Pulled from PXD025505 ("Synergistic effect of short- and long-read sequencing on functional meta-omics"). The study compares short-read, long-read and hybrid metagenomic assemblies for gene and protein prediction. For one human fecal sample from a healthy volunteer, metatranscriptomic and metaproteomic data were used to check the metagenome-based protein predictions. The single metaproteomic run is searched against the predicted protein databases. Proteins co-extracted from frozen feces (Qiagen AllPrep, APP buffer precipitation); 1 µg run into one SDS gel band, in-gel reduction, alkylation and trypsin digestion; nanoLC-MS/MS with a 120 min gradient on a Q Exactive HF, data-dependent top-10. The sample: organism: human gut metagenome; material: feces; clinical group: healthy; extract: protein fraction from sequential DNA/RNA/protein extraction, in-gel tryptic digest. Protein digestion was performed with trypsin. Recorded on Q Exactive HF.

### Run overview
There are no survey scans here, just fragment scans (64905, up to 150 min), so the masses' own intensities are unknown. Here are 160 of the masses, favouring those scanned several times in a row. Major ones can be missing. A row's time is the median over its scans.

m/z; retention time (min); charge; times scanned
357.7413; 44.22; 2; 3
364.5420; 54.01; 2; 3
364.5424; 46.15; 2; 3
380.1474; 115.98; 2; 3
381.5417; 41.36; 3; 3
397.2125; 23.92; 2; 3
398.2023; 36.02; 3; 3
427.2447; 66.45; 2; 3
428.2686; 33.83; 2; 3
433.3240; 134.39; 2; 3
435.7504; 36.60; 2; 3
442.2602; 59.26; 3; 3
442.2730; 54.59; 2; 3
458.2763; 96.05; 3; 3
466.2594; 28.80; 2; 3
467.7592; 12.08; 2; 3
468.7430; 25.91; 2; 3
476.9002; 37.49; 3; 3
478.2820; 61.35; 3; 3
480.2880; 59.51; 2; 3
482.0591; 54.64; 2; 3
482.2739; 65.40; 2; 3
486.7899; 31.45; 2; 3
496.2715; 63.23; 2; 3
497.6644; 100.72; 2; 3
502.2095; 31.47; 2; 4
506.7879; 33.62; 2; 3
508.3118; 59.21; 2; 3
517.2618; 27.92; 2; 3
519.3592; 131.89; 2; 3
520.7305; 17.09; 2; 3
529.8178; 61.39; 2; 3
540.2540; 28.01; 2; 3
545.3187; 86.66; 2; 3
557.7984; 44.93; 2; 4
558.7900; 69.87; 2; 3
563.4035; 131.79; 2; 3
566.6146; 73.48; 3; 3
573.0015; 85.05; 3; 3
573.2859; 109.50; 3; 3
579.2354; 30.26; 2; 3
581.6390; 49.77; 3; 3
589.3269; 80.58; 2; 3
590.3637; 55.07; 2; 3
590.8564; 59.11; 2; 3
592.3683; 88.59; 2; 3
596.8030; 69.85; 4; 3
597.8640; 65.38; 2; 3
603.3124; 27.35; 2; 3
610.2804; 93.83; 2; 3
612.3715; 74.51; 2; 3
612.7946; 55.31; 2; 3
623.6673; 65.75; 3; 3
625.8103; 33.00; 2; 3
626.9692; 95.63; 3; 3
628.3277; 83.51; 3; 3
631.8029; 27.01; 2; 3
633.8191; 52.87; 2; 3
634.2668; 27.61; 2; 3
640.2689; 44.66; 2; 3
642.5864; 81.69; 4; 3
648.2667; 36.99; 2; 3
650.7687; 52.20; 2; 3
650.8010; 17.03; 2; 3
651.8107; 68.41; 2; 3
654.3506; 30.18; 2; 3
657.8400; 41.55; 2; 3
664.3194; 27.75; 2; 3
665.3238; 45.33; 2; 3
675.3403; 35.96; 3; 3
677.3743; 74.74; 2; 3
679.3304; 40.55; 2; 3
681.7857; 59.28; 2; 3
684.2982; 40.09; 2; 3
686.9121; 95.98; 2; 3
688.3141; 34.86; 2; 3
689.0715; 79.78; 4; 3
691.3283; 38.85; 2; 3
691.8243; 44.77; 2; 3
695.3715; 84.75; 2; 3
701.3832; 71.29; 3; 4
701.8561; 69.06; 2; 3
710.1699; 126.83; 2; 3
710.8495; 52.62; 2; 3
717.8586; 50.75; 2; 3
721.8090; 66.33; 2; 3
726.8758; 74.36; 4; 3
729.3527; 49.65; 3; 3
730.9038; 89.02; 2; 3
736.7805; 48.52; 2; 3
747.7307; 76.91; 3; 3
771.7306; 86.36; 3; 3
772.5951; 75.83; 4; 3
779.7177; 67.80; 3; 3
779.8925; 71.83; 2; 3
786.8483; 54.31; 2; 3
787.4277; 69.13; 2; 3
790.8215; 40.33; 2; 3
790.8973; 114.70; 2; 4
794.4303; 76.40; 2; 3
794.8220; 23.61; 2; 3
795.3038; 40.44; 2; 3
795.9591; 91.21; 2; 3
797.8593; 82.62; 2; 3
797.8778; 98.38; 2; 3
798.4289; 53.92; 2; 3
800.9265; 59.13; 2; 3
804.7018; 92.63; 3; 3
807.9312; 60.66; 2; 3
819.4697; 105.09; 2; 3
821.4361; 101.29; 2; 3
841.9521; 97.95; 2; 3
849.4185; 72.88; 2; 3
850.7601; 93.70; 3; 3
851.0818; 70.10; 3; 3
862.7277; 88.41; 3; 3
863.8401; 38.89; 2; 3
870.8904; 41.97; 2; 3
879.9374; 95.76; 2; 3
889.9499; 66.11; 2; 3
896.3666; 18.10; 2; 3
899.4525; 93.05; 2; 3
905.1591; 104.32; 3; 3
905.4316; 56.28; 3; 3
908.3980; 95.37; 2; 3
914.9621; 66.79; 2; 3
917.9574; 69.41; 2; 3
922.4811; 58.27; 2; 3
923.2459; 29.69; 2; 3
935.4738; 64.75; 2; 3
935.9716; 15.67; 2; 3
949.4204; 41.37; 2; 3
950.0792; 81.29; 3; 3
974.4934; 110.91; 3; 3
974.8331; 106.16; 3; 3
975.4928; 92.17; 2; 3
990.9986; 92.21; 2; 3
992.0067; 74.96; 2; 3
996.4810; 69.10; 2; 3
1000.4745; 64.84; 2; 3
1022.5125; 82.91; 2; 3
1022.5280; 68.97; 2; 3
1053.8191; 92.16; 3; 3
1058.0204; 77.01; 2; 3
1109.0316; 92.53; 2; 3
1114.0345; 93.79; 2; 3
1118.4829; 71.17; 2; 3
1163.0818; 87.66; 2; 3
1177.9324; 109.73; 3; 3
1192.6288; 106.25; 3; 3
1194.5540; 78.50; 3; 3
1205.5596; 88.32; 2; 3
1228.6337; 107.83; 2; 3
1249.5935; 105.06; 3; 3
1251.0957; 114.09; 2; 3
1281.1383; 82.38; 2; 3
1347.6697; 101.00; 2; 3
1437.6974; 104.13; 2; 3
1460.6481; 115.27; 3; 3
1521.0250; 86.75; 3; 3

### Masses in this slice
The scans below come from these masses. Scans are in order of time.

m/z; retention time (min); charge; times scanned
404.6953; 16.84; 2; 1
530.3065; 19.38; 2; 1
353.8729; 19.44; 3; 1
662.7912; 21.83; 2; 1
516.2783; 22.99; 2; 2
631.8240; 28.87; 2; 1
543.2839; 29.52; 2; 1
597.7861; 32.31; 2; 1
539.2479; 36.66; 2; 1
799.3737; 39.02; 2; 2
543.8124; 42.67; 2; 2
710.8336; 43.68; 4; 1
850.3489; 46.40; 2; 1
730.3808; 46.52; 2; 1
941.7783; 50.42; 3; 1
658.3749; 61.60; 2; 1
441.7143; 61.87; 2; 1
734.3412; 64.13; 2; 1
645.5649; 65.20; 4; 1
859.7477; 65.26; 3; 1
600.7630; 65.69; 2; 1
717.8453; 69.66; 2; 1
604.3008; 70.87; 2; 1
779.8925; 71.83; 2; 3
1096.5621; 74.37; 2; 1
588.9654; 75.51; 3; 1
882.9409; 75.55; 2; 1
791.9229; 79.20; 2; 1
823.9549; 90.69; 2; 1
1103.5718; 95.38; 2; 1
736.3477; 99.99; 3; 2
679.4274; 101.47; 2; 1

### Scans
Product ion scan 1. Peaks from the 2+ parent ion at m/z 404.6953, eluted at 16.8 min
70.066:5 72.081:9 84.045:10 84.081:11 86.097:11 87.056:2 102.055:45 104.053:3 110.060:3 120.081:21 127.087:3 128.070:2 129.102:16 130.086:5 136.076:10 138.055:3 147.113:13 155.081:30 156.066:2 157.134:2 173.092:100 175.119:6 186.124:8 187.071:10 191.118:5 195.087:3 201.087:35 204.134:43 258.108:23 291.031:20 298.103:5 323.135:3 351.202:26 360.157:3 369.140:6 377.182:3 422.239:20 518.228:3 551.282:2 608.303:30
Putative peptide: AEGEAFGK
How sure: 99%
Next best: none
Peak labels:
84.045	imm. E-H2O
84.081	imm. K-NH3
102.055	imm. E
120.081	imm. F
129.102	y1-H2O
130.086	y1-NH3
147.113	y1
173.092	a2
186.124	y2-H2O
187.071	int. EG
201.087	b2
204.134	y2
258.108	b3
351.202	y3
369.140	b4-H2O
422.239	y4
551.282	y5
608.303	y6

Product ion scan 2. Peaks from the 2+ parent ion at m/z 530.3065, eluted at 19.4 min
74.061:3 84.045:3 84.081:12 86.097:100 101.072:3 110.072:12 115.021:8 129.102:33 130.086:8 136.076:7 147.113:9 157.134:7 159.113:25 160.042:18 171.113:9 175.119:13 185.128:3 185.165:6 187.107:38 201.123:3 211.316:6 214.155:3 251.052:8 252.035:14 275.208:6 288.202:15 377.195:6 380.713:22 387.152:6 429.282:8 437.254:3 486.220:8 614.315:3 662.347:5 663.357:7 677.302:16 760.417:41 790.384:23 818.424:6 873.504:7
Putative peptide: SVIPSSDVKK
How sure: 99%
Next best: none
Peak labels:
84.081	imm. K-NH3
86.097	imm. L/I
129.102	y1-H2O
130.086	y1-NH3
147.113	y1
159.113	a2
187.107	b2
275.208	y2
380.713	y7²⁺
387.152	int. PSSD
437.254	y8²⁺
486.220	int. PSSDV
614.315	int. PSSDVK
760.417	y7
873.504	y8

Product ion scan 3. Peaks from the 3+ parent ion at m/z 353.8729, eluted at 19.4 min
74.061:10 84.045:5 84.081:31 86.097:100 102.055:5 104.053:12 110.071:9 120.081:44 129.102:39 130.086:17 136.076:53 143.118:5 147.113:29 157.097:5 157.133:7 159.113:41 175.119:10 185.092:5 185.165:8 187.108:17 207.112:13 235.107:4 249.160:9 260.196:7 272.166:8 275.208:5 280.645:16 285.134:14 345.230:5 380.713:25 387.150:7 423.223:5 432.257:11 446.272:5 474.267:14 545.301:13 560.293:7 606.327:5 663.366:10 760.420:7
Same neutral mass as scan 2, at another charge and at about the same time. The peaks in common include that scan's b2, y1, y2, y7 and y7²⁺.
Putative peptide: SVIPSSDVKK
How sure: 99%
Next best: none
Peak labels:
74.061	y1²⁺
84.081	imm. K-NH3
86.097	imm. L/I
129.102	y1-H2O
130.086	y1-NH3
147.113	y1
157.097	int. PS-CO
159.113	a2
185.092	int. PS
187.108	b2
275.208	y2
380.713	y7²⁺
387.150	int. PSSD
663.366	y6
760.420	y7

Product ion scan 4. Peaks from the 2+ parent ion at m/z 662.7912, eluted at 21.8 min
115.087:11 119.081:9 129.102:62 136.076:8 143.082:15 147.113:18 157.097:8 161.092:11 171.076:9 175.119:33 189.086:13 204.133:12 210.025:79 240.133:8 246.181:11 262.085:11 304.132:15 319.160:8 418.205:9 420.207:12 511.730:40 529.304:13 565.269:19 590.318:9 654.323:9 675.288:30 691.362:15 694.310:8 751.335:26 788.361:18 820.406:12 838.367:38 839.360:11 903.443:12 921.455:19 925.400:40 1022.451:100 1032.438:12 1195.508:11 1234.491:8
Putative peptide: TSNPSSGEFQDR
How sure: 99%
Next best: none
Peak labels:
161.092	a2
171.076	b2-H2O
175.119	y1
189.086	b2
418.205	y3
511.730	y9²⁺
565.269	y4
694.310	y5
751.335	y6
838.367	y7
925.400	y8
1022.451	y9

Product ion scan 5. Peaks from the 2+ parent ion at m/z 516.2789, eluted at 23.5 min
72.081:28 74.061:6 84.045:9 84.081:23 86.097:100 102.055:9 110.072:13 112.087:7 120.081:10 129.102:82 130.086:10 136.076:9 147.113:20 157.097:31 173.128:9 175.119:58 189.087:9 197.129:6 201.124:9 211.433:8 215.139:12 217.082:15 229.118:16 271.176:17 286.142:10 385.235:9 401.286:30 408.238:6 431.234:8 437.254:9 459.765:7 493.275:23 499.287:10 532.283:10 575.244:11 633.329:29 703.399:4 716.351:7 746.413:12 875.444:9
Putative peptide: GVEITTGAQR
How sure: 99%
Next best: none
Peak labels:
72.081	imm. V
74.061	imm. T
84.045	imm. E-H2O
86.097	imm. L/I
102.055	imm. E
112.087	imm. R-NH3
129.102	a2
157.097	b2
175.119	y1
197.129	int. IT-H2O
201.124	int. VE-CO
215.139	int. IT
229.118	int. VE
286.142	b3
431.234	y4
532.283	y5
633.329	y6
746.413	y7

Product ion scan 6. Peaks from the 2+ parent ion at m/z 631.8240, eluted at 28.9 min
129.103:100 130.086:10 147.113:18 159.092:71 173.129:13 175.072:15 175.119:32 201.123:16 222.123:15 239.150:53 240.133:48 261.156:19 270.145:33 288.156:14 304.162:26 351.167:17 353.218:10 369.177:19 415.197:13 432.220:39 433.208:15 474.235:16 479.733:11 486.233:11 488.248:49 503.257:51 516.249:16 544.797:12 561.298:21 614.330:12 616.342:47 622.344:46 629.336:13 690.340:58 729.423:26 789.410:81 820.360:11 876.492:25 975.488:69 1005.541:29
Putative peptide: SSIWVEKEER
How sure: 99%
Next best: none
Peak labels:
159.092	imm. W
173.129	int. SI-CO
175.072	b2
175.119	y1
201.123	int. SI
270.145	b3-H2O
288.156	b3
304.162	y2
415.197	y3-H2O
433.208	y3
474.235	b4
479.733	y7-NH3²⁺
488.248	y7²⁺
561.298	y4
690.340	y5
789.410	y6
975.488	y7

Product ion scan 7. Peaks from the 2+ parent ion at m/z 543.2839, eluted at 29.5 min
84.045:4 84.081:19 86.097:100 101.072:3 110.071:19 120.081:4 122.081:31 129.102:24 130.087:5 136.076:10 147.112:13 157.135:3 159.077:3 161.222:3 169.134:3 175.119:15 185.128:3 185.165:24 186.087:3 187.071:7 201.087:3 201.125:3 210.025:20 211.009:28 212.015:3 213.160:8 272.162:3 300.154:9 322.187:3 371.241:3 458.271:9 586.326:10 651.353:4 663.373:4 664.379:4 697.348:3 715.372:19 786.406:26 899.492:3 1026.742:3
Putative peptide: ADLAEQSPVR
How sure: 99%
Next best: none
Peak labels:
84.045	imm. E-H2O
86.097	imm. L/I
101.072	imm. Q
157.135	int. LA-CO
159.077	a2
175.119	y1
185.128	int. LA
187.071	b2
201.087	int. AE
272.162	a3
300.154	b3
371.241	y3
458.271	y4
586.326	y5
715.372	y6
786.406	y7
899.492	y8

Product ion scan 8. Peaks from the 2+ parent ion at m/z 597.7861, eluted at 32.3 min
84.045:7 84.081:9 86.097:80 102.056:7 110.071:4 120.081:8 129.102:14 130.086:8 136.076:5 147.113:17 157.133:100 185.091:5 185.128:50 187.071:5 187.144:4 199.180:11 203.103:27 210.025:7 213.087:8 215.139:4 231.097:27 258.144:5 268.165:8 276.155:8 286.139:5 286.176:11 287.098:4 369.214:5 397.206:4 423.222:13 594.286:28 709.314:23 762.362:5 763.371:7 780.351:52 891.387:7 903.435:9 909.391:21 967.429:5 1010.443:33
Putative peptide: ALTEADGNFEK
How sure: 99%
Next best: none
Peak labels:
84.045	imm. E-H2O
84.081	imm. K-NH3
86.097	imm. L/I
102.056	imm. E
120.081	imm. F
129.102	y1-H2O
130.086	y1-NH3
147.113	y1
157.133	a2
185.128	b2
187.071	int. AD
187.144	int. LT-CO
203.103	int. TE-CO
213.087	int. TE-H2O
215.139	int. LT
231.097	int. TE
258.144	y2-H2O
268.165	b3-H2O
276.155	y2
286.176	b3
287.098	int. DGN
397.206	b4-H2O
423.222	y3
594.286	y5
709.314	y6
780.351	y7
891.387	y8-H2O
909.391	y8
1010.443	y9

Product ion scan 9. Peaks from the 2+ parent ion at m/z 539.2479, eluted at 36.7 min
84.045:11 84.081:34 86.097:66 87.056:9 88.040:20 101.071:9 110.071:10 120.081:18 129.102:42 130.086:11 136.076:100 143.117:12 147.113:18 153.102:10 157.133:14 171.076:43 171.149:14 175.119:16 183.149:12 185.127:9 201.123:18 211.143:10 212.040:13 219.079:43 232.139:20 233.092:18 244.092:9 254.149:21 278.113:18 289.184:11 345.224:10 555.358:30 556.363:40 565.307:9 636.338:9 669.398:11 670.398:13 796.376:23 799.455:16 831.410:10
Putative peptide: DMNDAIEAAK
How sure: 90%
Next best: none
Peak labels:
84.045	imm. E-H2O
84.081	imm. K-NH3
86.097	imm. L/I
87.056	imm. N
88.040	a1
129.102	y1-H2O
130.086	y1-NH3
147.113	y1
201.123	y2-NH3
219.079	a2
289.184	y3
831.410	y8

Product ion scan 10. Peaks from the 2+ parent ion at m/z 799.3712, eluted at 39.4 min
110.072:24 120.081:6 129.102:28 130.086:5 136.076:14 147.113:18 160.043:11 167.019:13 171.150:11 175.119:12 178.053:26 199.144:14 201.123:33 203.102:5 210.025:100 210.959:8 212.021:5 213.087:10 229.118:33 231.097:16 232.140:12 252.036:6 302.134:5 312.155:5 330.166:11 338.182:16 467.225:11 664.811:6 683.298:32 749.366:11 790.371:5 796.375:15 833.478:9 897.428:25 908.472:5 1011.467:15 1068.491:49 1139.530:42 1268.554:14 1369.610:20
Putative peptide: VETEAGNTITDEYR
How sure: 99%
Next best: none
Peak labels:
136.076	imm. Y
175.119	y1
201.123	a2
203.102	int. ET-CO
213.087	int. ET-H2O
229.118	b2
231.097	int. ET
302.134	int. TEA
312.155	b3-H2O
330.166	b3
338.182	y2
467.225	y3
683.298	y5
790.371	p-H2O²⁺
796.375	y6
897.428	y7
1011.467	y8
1068.491	y9
1139.530	y10
1369.610	y12

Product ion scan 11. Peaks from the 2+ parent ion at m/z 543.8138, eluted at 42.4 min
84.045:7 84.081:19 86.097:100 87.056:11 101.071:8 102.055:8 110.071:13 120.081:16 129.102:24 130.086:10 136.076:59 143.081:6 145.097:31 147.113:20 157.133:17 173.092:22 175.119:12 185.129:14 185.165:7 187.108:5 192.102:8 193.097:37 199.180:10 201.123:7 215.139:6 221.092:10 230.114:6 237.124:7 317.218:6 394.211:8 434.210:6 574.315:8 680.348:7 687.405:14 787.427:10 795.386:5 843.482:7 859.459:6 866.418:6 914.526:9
Putative peptide: TAAGVLAAN[+0.9840]GIK
How sure: 95%
Next best: none
Peak labels:
84.081	imm. K-NH3
86.097	imm. L/I
129.102	y1-H2O
130.086	y1-NH3
145.097	a2
147.113	y1
173.092	b2
317.218	y3
574.315	y6
687.405	y7
843.482	y9
914.526	y10

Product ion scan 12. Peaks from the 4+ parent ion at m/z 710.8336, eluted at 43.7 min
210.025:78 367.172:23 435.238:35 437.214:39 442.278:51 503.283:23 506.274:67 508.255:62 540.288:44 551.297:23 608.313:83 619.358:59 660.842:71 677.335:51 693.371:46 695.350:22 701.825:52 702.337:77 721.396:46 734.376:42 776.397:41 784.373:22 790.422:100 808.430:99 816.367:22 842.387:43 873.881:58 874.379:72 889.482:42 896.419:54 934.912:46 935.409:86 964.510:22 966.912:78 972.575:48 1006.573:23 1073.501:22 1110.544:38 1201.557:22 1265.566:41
Putative peptide: IGATHAGISVGEDGATHQC[+57.0215]NEDIALM[+15.9949]R picked at isotope +1
How sure: 99%
Next best: none
Peak labels:
367.172	int. THQ
435.238	y3
442.278	y4-CH4SO
506.274	y4
551.297	b6
608.313	b7
619.358	y5
721.396	b8
734.376	y6
790.422	b9-H2O
808.430	b9
816.367	y14²⁺
873.881	y15²⁺
874.379	y15²⁺ iso1
889.482	b10-H2O
934.912	y17-CH4SO²⁺
935.409	y17-CH4SO²⁺ iso1
964.510	b11
966.912	y17²⁺
1073.501	y9-CH4SO
1201.557	y10-CH4SO
1265.566	y10

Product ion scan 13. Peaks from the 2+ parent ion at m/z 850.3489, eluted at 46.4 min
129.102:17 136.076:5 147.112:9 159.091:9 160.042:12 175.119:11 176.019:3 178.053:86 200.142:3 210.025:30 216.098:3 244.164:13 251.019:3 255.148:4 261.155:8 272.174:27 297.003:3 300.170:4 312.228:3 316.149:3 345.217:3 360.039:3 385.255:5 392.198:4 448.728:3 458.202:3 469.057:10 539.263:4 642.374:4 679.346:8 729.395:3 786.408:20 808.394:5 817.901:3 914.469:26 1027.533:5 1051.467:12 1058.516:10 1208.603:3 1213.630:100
Putative peptide: none found

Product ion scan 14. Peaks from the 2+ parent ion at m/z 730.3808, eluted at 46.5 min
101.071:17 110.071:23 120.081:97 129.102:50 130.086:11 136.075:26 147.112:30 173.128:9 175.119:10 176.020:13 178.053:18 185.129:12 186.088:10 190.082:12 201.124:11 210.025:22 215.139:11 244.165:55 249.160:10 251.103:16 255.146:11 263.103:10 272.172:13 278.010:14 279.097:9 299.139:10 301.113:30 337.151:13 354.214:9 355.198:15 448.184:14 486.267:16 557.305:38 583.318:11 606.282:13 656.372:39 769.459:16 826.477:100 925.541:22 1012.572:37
Putative peptide: FN[+0.9840]GQSVGIVANQPK
How sure: 99%
Next best: none
Peak labels:
101.071	imm. Q
120.081	imm. F
129.102	y1-H2O
130.086	y1-NH3
147.112	y1
186.088	int. GQ
244.165	y2
263.103	b2
301.113	int. N[+0.9840]GQ
354.214	y3-H2O
355.198	y3-NH3
448.184	b4
486.267	y4
557.305	y5
656.372	y6
769.459	y7
826.477	y8
925.541	y9
1012.572	y10

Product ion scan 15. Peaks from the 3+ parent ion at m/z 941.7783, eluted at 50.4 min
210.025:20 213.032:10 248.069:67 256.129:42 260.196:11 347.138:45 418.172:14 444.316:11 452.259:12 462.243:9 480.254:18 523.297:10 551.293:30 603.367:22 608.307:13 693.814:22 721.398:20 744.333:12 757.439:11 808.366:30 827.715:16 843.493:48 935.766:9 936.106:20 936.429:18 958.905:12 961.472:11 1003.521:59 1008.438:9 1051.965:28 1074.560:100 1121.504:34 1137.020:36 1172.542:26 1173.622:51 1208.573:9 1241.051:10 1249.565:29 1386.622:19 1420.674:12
Putative peptide: IGATHAGISVGEDGATHQC[+57.0215]NEDIALMR
How sure: 99%
Next best: none
Peak labels:
452.259	a5
462.243	b5-H2O
480.254	b5
523.297	a6
551.293	b6
603.367	y5
608.307	b7
693.814	y11²⁺
721.398	b8
744.333	y12²⁺
808.366	y14²⁺
935.766	p-H2O³⁺
936.106	p-NH3³⁺
958.905	y17²⁺
961.472	y8
1008.438	y18²⁺
1051.965	y19²⁺
1121.504	y9
1137.020	y21²⁺
1172.542	y22²⁺
1208.573	b13
1241.051	y23²⁺
1249.565	y10
1386.622	y11

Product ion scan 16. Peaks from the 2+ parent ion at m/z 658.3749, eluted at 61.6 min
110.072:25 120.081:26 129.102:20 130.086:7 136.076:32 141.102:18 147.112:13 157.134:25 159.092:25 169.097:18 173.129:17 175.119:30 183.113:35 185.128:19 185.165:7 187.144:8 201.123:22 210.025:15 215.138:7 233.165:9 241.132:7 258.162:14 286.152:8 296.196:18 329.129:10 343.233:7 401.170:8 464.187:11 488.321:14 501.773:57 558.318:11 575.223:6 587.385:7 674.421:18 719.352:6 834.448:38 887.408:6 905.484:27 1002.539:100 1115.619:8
Putative peptide: VTLPAC[+57.0215]SVVTLR
How sure: 99%
Next best: none
Peak labels:
141.102	int. PA-CO
169.097	int. PA
173.129	a2
175.119	y1
183.113	b2-H2O
187.144	int. TL-CO
201.123	b2
215.138	int. TL
296.196	b3-H2O
329.129	int. PAC[+57.0215]
488.321	y4
501.773	y9²⁺
558.318	y10²⁺
587.385	y5
674.421	y6
834.448	y7
905.484	y8
1002.539	y9
1115.619	y10

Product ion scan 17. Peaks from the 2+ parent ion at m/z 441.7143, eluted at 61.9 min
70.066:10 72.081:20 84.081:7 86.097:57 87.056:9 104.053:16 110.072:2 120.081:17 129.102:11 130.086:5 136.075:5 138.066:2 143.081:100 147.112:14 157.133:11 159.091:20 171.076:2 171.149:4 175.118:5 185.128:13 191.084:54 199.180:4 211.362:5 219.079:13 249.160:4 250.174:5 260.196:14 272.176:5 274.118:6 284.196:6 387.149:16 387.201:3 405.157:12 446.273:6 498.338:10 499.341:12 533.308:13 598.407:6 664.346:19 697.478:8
Putative peptide: SMMSWLK
How sure: 98%
Next best: none
Peak labels:
84.081	imm. K-NH3
86.097	imm. L/I
104.053	imm. M
129.102	y1-H2O
130.086	y1-NH3
147.112	y1
159.091	imm. W
191.084	a2
219.079	b2
260.196	y2
274.118	int. SW
387.149	int. MSW-H2O
387.201	int. SWL
405.157	int. MSW
446.273	y3
533.308	y4
664.346	y5

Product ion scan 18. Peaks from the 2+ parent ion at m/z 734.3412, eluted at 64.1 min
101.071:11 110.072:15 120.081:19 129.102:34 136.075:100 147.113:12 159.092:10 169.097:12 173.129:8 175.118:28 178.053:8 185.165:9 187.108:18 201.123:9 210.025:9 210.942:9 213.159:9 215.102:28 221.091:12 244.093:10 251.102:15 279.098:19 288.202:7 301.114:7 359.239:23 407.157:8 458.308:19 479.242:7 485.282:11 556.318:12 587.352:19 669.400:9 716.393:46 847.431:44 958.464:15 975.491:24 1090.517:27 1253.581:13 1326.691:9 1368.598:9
Putative peptide: VDYDQMEEVALR
How sure: 99%
Next best: none
Peak labels:
101.071	imm. Q
136.075	imm. Y
175.118	y1
187.108	a2
215.102	b2
244.093	int. DQ
251.102	int. DY-CO
279.098	int. DY
288.202	y2
359.239	y3
407.157	int. YDQ
458.308	y4
479.242	y8-H2O²⁺
587.352	y5
716.393	y6
847.431	y7
958.464	y8-NH3
975.491	y8
1090.517	y9
1253.581	y10
1368.598	y11

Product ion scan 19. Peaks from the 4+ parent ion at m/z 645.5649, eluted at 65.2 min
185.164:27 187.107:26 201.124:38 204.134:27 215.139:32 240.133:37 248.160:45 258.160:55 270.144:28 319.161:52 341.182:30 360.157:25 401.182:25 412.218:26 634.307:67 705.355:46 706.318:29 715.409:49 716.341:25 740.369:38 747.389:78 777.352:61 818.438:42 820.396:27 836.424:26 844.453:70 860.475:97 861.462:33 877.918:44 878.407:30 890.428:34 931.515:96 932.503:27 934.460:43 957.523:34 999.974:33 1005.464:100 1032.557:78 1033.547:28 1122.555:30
Putative peptide: AGYTSVMIDGSHHVFEENIEITK picked at isotope +2
How sure: 90%
Next best: none
Peak labels:
248.160	y2
777.352	b21³⁺
820.396	y14²⁺
877.918	y15²⁺
934.460	y16²⁺
999.974	y17²⁺
1122.555	y9

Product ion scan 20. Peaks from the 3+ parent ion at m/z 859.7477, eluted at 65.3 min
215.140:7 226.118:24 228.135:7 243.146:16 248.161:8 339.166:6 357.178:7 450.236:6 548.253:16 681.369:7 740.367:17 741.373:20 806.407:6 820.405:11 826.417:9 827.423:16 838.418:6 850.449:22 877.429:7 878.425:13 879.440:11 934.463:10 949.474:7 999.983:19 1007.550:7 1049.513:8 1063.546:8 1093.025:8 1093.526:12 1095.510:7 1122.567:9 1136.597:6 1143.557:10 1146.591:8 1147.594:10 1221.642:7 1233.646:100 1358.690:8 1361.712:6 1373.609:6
Putative peptide: AGYTSVMIDGSHHVFEENIEITK
How sure: 90%
Next best: none
Peak labels:
248.161	y2
820.405	y14²⁺
934.463	y16²⁺
999.983	y17²⁺
1049.513	y18²⁺
1093.025	y19²⁺
1093.526	y19²⁺ iso1
1122.567	y9
1143.557	y20²⁺
1221.642	y10
1358.690	y11

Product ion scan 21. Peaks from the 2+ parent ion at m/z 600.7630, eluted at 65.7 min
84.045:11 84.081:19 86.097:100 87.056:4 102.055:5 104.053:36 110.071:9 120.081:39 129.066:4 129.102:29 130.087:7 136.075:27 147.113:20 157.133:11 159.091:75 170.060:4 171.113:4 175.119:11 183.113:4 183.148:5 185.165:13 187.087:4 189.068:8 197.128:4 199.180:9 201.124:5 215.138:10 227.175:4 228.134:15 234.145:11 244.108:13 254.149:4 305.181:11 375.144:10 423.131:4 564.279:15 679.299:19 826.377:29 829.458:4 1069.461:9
Putative peptide: MGWFDC[+57.0215]VASK
How sure: 99%
Next best: none
Peak labels:
84.081	imm. K-NH3
104.053	imm. M
120.081	imm. F
129.102	y1-H2O
130.087	y1-NH3
147.113	y1
159.091	imm. W
171.113	int. VA
189.068	b2
234.145	y2
244.108	int. GW
305.181	y3
375.144	b3
423.131	int. FDC[+57.0215]
564.279	y5
679.299	y6
826.377	y7
1069.461	y9

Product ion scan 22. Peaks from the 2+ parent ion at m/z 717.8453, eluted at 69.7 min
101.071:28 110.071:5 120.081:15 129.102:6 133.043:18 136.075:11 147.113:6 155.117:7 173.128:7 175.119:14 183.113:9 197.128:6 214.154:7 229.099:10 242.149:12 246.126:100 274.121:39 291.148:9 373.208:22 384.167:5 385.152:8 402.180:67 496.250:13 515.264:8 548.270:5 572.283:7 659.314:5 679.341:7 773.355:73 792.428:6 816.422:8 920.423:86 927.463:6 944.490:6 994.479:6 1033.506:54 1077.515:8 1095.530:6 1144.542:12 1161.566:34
Putative peptide: C[+57.0215]LQLFGGYGYTR
How sure: 99%
Next best: none
Peak labels:
101.071	imm. Q
120.081	imm. F
133.043	a1
136.075	imm. Y
175.119	y1
214.154	int. LQ-CO
242.149	int. LQ
246.126	a2
274.121	b2
384.167	b3-H2O
385.152	b3-NH3
402.180	b3
496.250	y4
515.264	b4
572.283	y10-H2O²⁺
659.314	y5
773.355	y7
920.423	y8
1033.506	y9
1144.542	y10-NH3
1161.566	y10
Probable co-eluting peptide: LAEHVELSDTIQVAC[+57.0215]LPEK (3+), giving y1 147.113, y3 373.208, b6 679.341, b7 792.428, y7 816.422, y8 944.490, b9 994.479, b10 1095.530

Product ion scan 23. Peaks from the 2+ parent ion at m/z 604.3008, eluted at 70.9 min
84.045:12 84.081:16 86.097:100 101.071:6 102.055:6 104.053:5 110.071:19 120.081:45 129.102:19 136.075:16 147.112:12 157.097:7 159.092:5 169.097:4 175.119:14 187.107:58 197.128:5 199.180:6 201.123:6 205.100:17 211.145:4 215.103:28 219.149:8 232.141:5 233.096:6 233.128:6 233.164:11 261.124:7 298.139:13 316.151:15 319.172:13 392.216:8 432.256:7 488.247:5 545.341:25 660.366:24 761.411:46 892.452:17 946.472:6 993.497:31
Putative peptide: DVTMTDLISGR
How sure: 99%
Next best: none
Peak labels:
86.097	imm. L/I
104.053	imm. M
175.119	y1
187.107	a2
201.123	int. VT
205.100	int. TM-CO
215.103	b2
232.141	y2
233.096	int. TM
298.139	b3-H2O
316.151	b3
319.172	y3
432.256	y4
488.247	y9-H2O²⁺
545.341	y5
660.366	y6
761.411	y7
892.452	y8
993.497	y9

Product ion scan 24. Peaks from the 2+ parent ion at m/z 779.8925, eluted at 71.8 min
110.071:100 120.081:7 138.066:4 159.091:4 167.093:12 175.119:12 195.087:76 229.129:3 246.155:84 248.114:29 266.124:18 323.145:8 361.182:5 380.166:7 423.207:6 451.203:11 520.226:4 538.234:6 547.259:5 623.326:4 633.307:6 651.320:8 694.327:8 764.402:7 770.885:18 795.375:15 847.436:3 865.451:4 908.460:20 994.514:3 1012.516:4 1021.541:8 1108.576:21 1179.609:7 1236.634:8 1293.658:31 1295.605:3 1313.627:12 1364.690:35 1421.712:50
Putative peptide: HGAGGASILTFWDAR
How sure: 99%
Next best: none
Peak labels:
110.071	imm. H
120.081	imm. F
159.091	imm. W
167.093	a2
175.119	y1
195.087	b2
229.129	y2-NH3
246.155	y2
248.114	b3-H2O
266.124	b3
323.145	b4
361.182	y3
380.166	b5
423.207	a6
451.203	b6
520.226	b7-H2O
538.234	b7
547.259	y4
623.326	a8
633.307	b8-H2O
651.320	b8
694.327	y5
764.402	b9
770.885	p-H2O²⁺
795.375	y6
847.436	b10-H2O
865.451	b10
908.460	y7
994.514	b11-H2O
1012.516	b11
1021.541	y8
1108.576	y9
1179.609	y10
1236.634	y11
1293.658	y12
1295.605	b13-H2O
1313.627	b13
1364.690	y13
1421.712	y14

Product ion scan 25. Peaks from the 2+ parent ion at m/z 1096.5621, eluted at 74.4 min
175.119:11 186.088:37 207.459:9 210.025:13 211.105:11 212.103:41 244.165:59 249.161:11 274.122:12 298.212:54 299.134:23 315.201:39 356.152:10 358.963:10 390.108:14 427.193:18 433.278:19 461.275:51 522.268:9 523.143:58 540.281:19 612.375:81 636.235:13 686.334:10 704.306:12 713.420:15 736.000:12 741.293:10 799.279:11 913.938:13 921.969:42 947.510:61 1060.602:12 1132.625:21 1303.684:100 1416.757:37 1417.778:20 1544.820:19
Putative peptide: ANYPNSGAIGDAISFTPTVAPK picked at isotope +1
How sure: 99%
Next best: none
Peak labels:
186.088	b2
212.103	int. PN
244.165	y2
299.134	int. PNS
315.201	y3
427.193	int. PNSGA
612.375	y6
704.306	b7
713.420	y7
921.969	y19²⁺
947.510	y9
1060.602	y10
1303.684	y13
1416.757	y14
1544.820	y16

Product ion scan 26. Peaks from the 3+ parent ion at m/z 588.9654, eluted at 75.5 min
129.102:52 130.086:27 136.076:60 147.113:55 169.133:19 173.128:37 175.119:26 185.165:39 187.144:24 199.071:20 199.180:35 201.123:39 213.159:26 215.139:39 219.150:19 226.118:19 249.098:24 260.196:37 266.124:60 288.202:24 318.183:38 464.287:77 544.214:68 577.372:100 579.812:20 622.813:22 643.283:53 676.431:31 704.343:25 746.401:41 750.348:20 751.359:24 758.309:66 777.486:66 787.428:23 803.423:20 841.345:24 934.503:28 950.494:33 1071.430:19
Putative peptide: HQYDVDTETVIGFLK
How sure: 99%
Next best: none
Peak labels:
129.102	y1-H2O
130.086	y1-NH3
136.076	imm. Y
147.113	y1
173.128	int. TV-CO
185.165	int. VI-CO
201.123	int. TV
213.159	int. VI
249.098	b2-NH3
260.196	y2
266.124	b2
318.183	int. IGF
464.287	y4
544.214	b4
577.372	y5
643.283	b5
758.309	b6
777.486	y7
841.345	b7-H2O
1071.430	b9-H2O

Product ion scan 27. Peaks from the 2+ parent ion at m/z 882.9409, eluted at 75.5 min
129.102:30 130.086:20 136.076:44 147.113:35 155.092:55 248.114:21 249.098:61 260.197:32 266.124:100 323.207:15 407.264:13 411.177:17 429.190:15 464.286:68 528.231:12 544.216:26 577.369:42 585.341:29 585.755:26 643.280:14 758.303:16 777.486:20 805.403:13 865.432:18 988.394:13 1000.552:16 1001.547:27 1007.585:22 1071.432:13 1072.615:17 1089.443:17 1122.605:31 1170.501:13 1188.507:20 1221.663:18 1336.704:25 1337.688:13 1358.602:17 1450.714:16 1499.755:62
Same neutral mass as scan 26, at another charge and at about the same time. The peaks in common include that scan's b4, b5, b6, y1, y2, y4, y5 and y7.
Putative peptide: HQYDVDTETVIGFLK
How sure: 99%
Next best: none
Peak labels:
129.102	y1-H2O
130.086	y1-NH3
136.076	imm. Y
147.113	y1
248.114	b2-H2O
249.098	b2-NH3
260.197	y2
266.124	b2
407.264	y3
411.177	b3-H2O
429.190	b3
464.286	y4
544.216	b4
577.369	y5
585.755	b10-H2O²⁺
643.280	b5
758.303	b6
777.486	y7
805.403	y14-H2O²⁺
988.394	b8
1007.585	y9
1071.432	b9-H2O
1089.443	b9
1122.605	y10
1170.501	b10-H2O
1188.507	b10
1221.663	y11
1336.704	y12
1358.602	b12
1499.755	y13

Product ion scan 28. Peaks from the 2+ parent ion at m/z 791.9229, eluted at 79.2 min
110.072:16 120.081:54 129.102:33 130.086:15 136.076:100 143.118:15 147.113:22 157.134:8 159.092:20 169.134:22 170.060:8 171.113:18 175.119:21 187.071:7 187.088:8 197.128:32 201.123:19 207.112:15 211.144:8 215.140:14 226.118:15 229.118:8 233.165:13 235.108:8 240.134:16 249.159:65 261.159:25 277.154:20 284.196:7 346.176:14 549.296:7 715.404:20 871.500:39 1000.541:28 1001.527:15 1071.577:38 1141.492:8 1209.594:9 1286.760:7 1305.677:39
Putative peptide: YISFAEGVEQGLIR picked at isotope +1
How sure: 90%
Next best: none
Peak labels:
120.081	imm. F
136.076	imm. Y
143.118	int. GL-CO
171.113	int. GL
175.119	y1
187.071	int. EG
201.123	int. IS
207.112	int. SF-CO
229.118	int. VE
235.108	int. SF
249.159	a2
277.154	b2
284.196	int. GLI
346.176	b3-H2O
715.404	y6
871.500	y8
1000.541	y9
1071.577	y10
1305.677	y12

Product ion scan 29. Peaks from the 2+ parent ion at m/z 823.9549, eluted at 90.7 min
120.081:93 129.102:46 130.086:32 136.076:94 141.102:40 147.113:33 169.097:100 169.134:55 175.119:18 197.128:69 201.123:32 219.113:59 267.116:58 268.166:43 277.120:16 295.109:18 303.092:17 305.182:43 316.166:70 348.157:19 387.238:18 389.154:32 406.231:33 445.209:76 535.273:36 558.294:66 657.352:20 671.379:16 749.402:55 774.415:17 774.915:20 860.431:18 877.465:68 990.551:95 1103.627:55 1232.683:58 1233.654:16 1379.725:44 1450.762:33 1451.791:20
Putative peptide: VPAFELIQTIETSAK
How sure: 99%
Next best: none
Peak labels:
120.081	imm. F
129.102	y1-H2O
130.086	y1-NH3
141.102	int. PA-CO
147.113	y1
169.097	int. PA
169.134	a2
197.128	b2
201.123	y2-NH3
219.113	int. AF
268.166	b3
277.120	int. FE
305.182	y3
316.166	int. PAF
348.157	int. AFE
406.231	y4
445.209	int. PAFE
535.273	y5
558.294	int. PAFEL
657.352	b6
671.379	int. PAFELI
749.402	y7
774.415	y14²⁺
774.915	y14²⁺ iso1
860.431	y8-NH3
877.465	y8
990.551	y9
1103.627	y10
1232.683	y11
1379.725	y12
1450.762	y13

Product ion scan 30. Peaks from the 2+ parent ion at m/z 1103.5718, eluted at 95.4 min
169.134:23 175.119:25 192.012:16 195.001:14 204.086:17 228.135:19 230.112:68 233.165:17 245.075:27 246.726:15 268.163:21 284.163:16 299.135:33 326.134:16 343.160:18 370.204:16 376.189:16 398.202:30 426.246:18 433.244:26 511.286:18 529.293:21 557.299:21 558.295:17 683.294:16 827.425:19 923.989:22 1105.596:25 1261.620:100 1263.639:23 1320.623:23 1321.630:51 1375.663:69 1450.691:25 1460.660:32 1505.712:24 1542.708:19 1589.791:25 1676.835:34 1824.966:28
Putative peptide: TQSVLSTLNPEDIESMTVLK picked at isotope +1
How sure: 90%
Next best: none
Peak labels:
230.112	b2
299.135	b3-H2O
398.202	b4-H2O
511.286	b5-H2O
529.293	b5
1261.620	y11
1375.663	y12
1589.791	y14
1676.835	y15

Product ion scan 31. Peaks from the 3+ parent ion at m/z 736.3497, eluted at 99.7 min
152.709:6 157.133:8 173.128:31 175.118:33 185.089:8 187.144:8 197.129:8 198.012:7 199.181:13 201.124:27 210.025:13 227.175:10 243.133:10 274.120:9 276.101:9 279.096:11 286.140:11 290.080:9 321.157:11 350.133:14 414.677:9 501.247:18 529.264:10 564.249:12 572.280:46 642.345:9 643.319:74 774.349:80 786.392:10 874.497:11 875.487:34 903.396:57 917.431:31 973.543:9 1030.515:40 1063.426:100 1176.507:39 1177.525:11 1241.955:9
Putative peptide: DKDAVIGSMLIC[+57.0215]EMAAYYR picked at isotope +1
How sure: 99%
Next best: none
Peak labels:
175.118	y1
199.181	int. LI-CO
227.175	int. LI
274.120	int. IC[+57.0215]
276.101	int. GSM
286.140	int. DAV
290.080	int. C[+57.0215]E
321.157	y2-NH3
501.247	y3
529.264	b5
572.280	y4
642.345	b6
643.319	y5
774.349	y6
786.392	b8
903.396	y7
917.431	b9
1030.515	b10
1063.426	y8
1176.507	y9

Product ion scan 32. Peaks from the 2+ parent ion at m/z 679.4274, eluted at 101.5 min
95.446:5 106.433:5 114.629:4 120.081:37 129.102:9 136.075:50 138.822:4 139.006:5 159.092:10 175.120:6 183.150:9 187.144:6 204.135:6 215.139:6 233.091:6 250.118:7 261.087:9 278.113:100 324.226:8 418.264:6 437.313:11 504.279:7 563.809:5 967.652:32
Putative peptide: YNIPLILITLGK
How sure: 90%
Next best: none
Peak labels:
129.102	y1-H2O
136.075	imm. Y
187.144	int. IT-CO
204.135	y2
215.139	int. IT
250.118	a2
261.087	b2-NH3
278.113	b2
324.226	int. IPL
418.264	y4
437.313	int. IPLI
967.652	y9

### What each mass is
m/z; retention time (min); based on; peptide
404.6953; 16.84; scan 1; AEGEAFGK
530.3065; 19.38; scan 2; SVIPSSDVKK
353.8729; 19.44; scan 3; SVIPSSDVKK
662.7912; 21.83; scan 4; TSNPSSGEFQDR
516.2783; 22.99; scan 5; GVEITTGAQR
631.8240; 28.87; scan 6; SSIWVEKEER
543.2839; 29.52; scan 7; ADLAEQSPVR
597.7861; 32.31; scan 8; ALTEADGNFEK
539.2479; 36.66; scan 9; DMNDAIEAAK
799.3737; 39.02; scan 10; VETEAGNTITDEYR
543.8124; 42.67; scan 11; TAAGVLAAN[+0.9840]GIK
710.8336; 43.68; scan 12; IGATHAGISVGEDGATHQC[+57.0215]NEDIALM[+15.9949]R picked at isotope +1
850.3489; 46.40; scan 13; no label
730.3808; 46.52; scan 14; FN[+0.9840]GQSVGIVANQPK
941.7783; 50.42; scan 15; IGATHAGISVGEDGATHQC[+57.0215]NEDIALMR
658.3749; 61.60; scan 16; VTLPAC[+57.0215]SVVTLR
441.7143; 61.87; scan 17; SMMSWLK
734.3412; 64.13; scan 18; VDYDQMEEVALR
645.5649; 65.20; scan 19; AGYTSVMIDGSHHVFEENIEITK picked at isotope +2
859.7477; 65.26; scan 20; AGYTSVMIDGSHHVFEENIEITK
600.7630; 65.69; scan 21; MGWFDC[+57.0215]VASK
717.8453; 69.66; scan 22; C[+57.0215]LQLFGGYGYTR
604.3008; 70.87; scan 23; DVTMTDLISGR
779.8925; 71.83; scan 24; HGAGGASILTFWDAR
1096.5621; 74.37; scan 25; ANYPNSGAIGDAISFTPTVAPK picked at isotope +1
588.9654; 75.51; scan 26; HQYDVDTETVIGFLK
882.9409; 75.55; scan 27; HQYDVDTETVIGFLK
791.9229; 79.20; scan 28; YISFAEGVEQGLIR picked at isotope +1
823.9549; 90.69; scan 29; VPAFELIQTIETSAK
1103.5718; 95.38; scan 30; TQSVLSTLNPEDIESMTVLK picked at isotope +1
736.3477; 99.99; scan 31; DKDAVIGSMLIC[+57.0215]EMAAYYR picked at isotope +1
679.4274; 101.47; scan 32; YNIPLILITLGK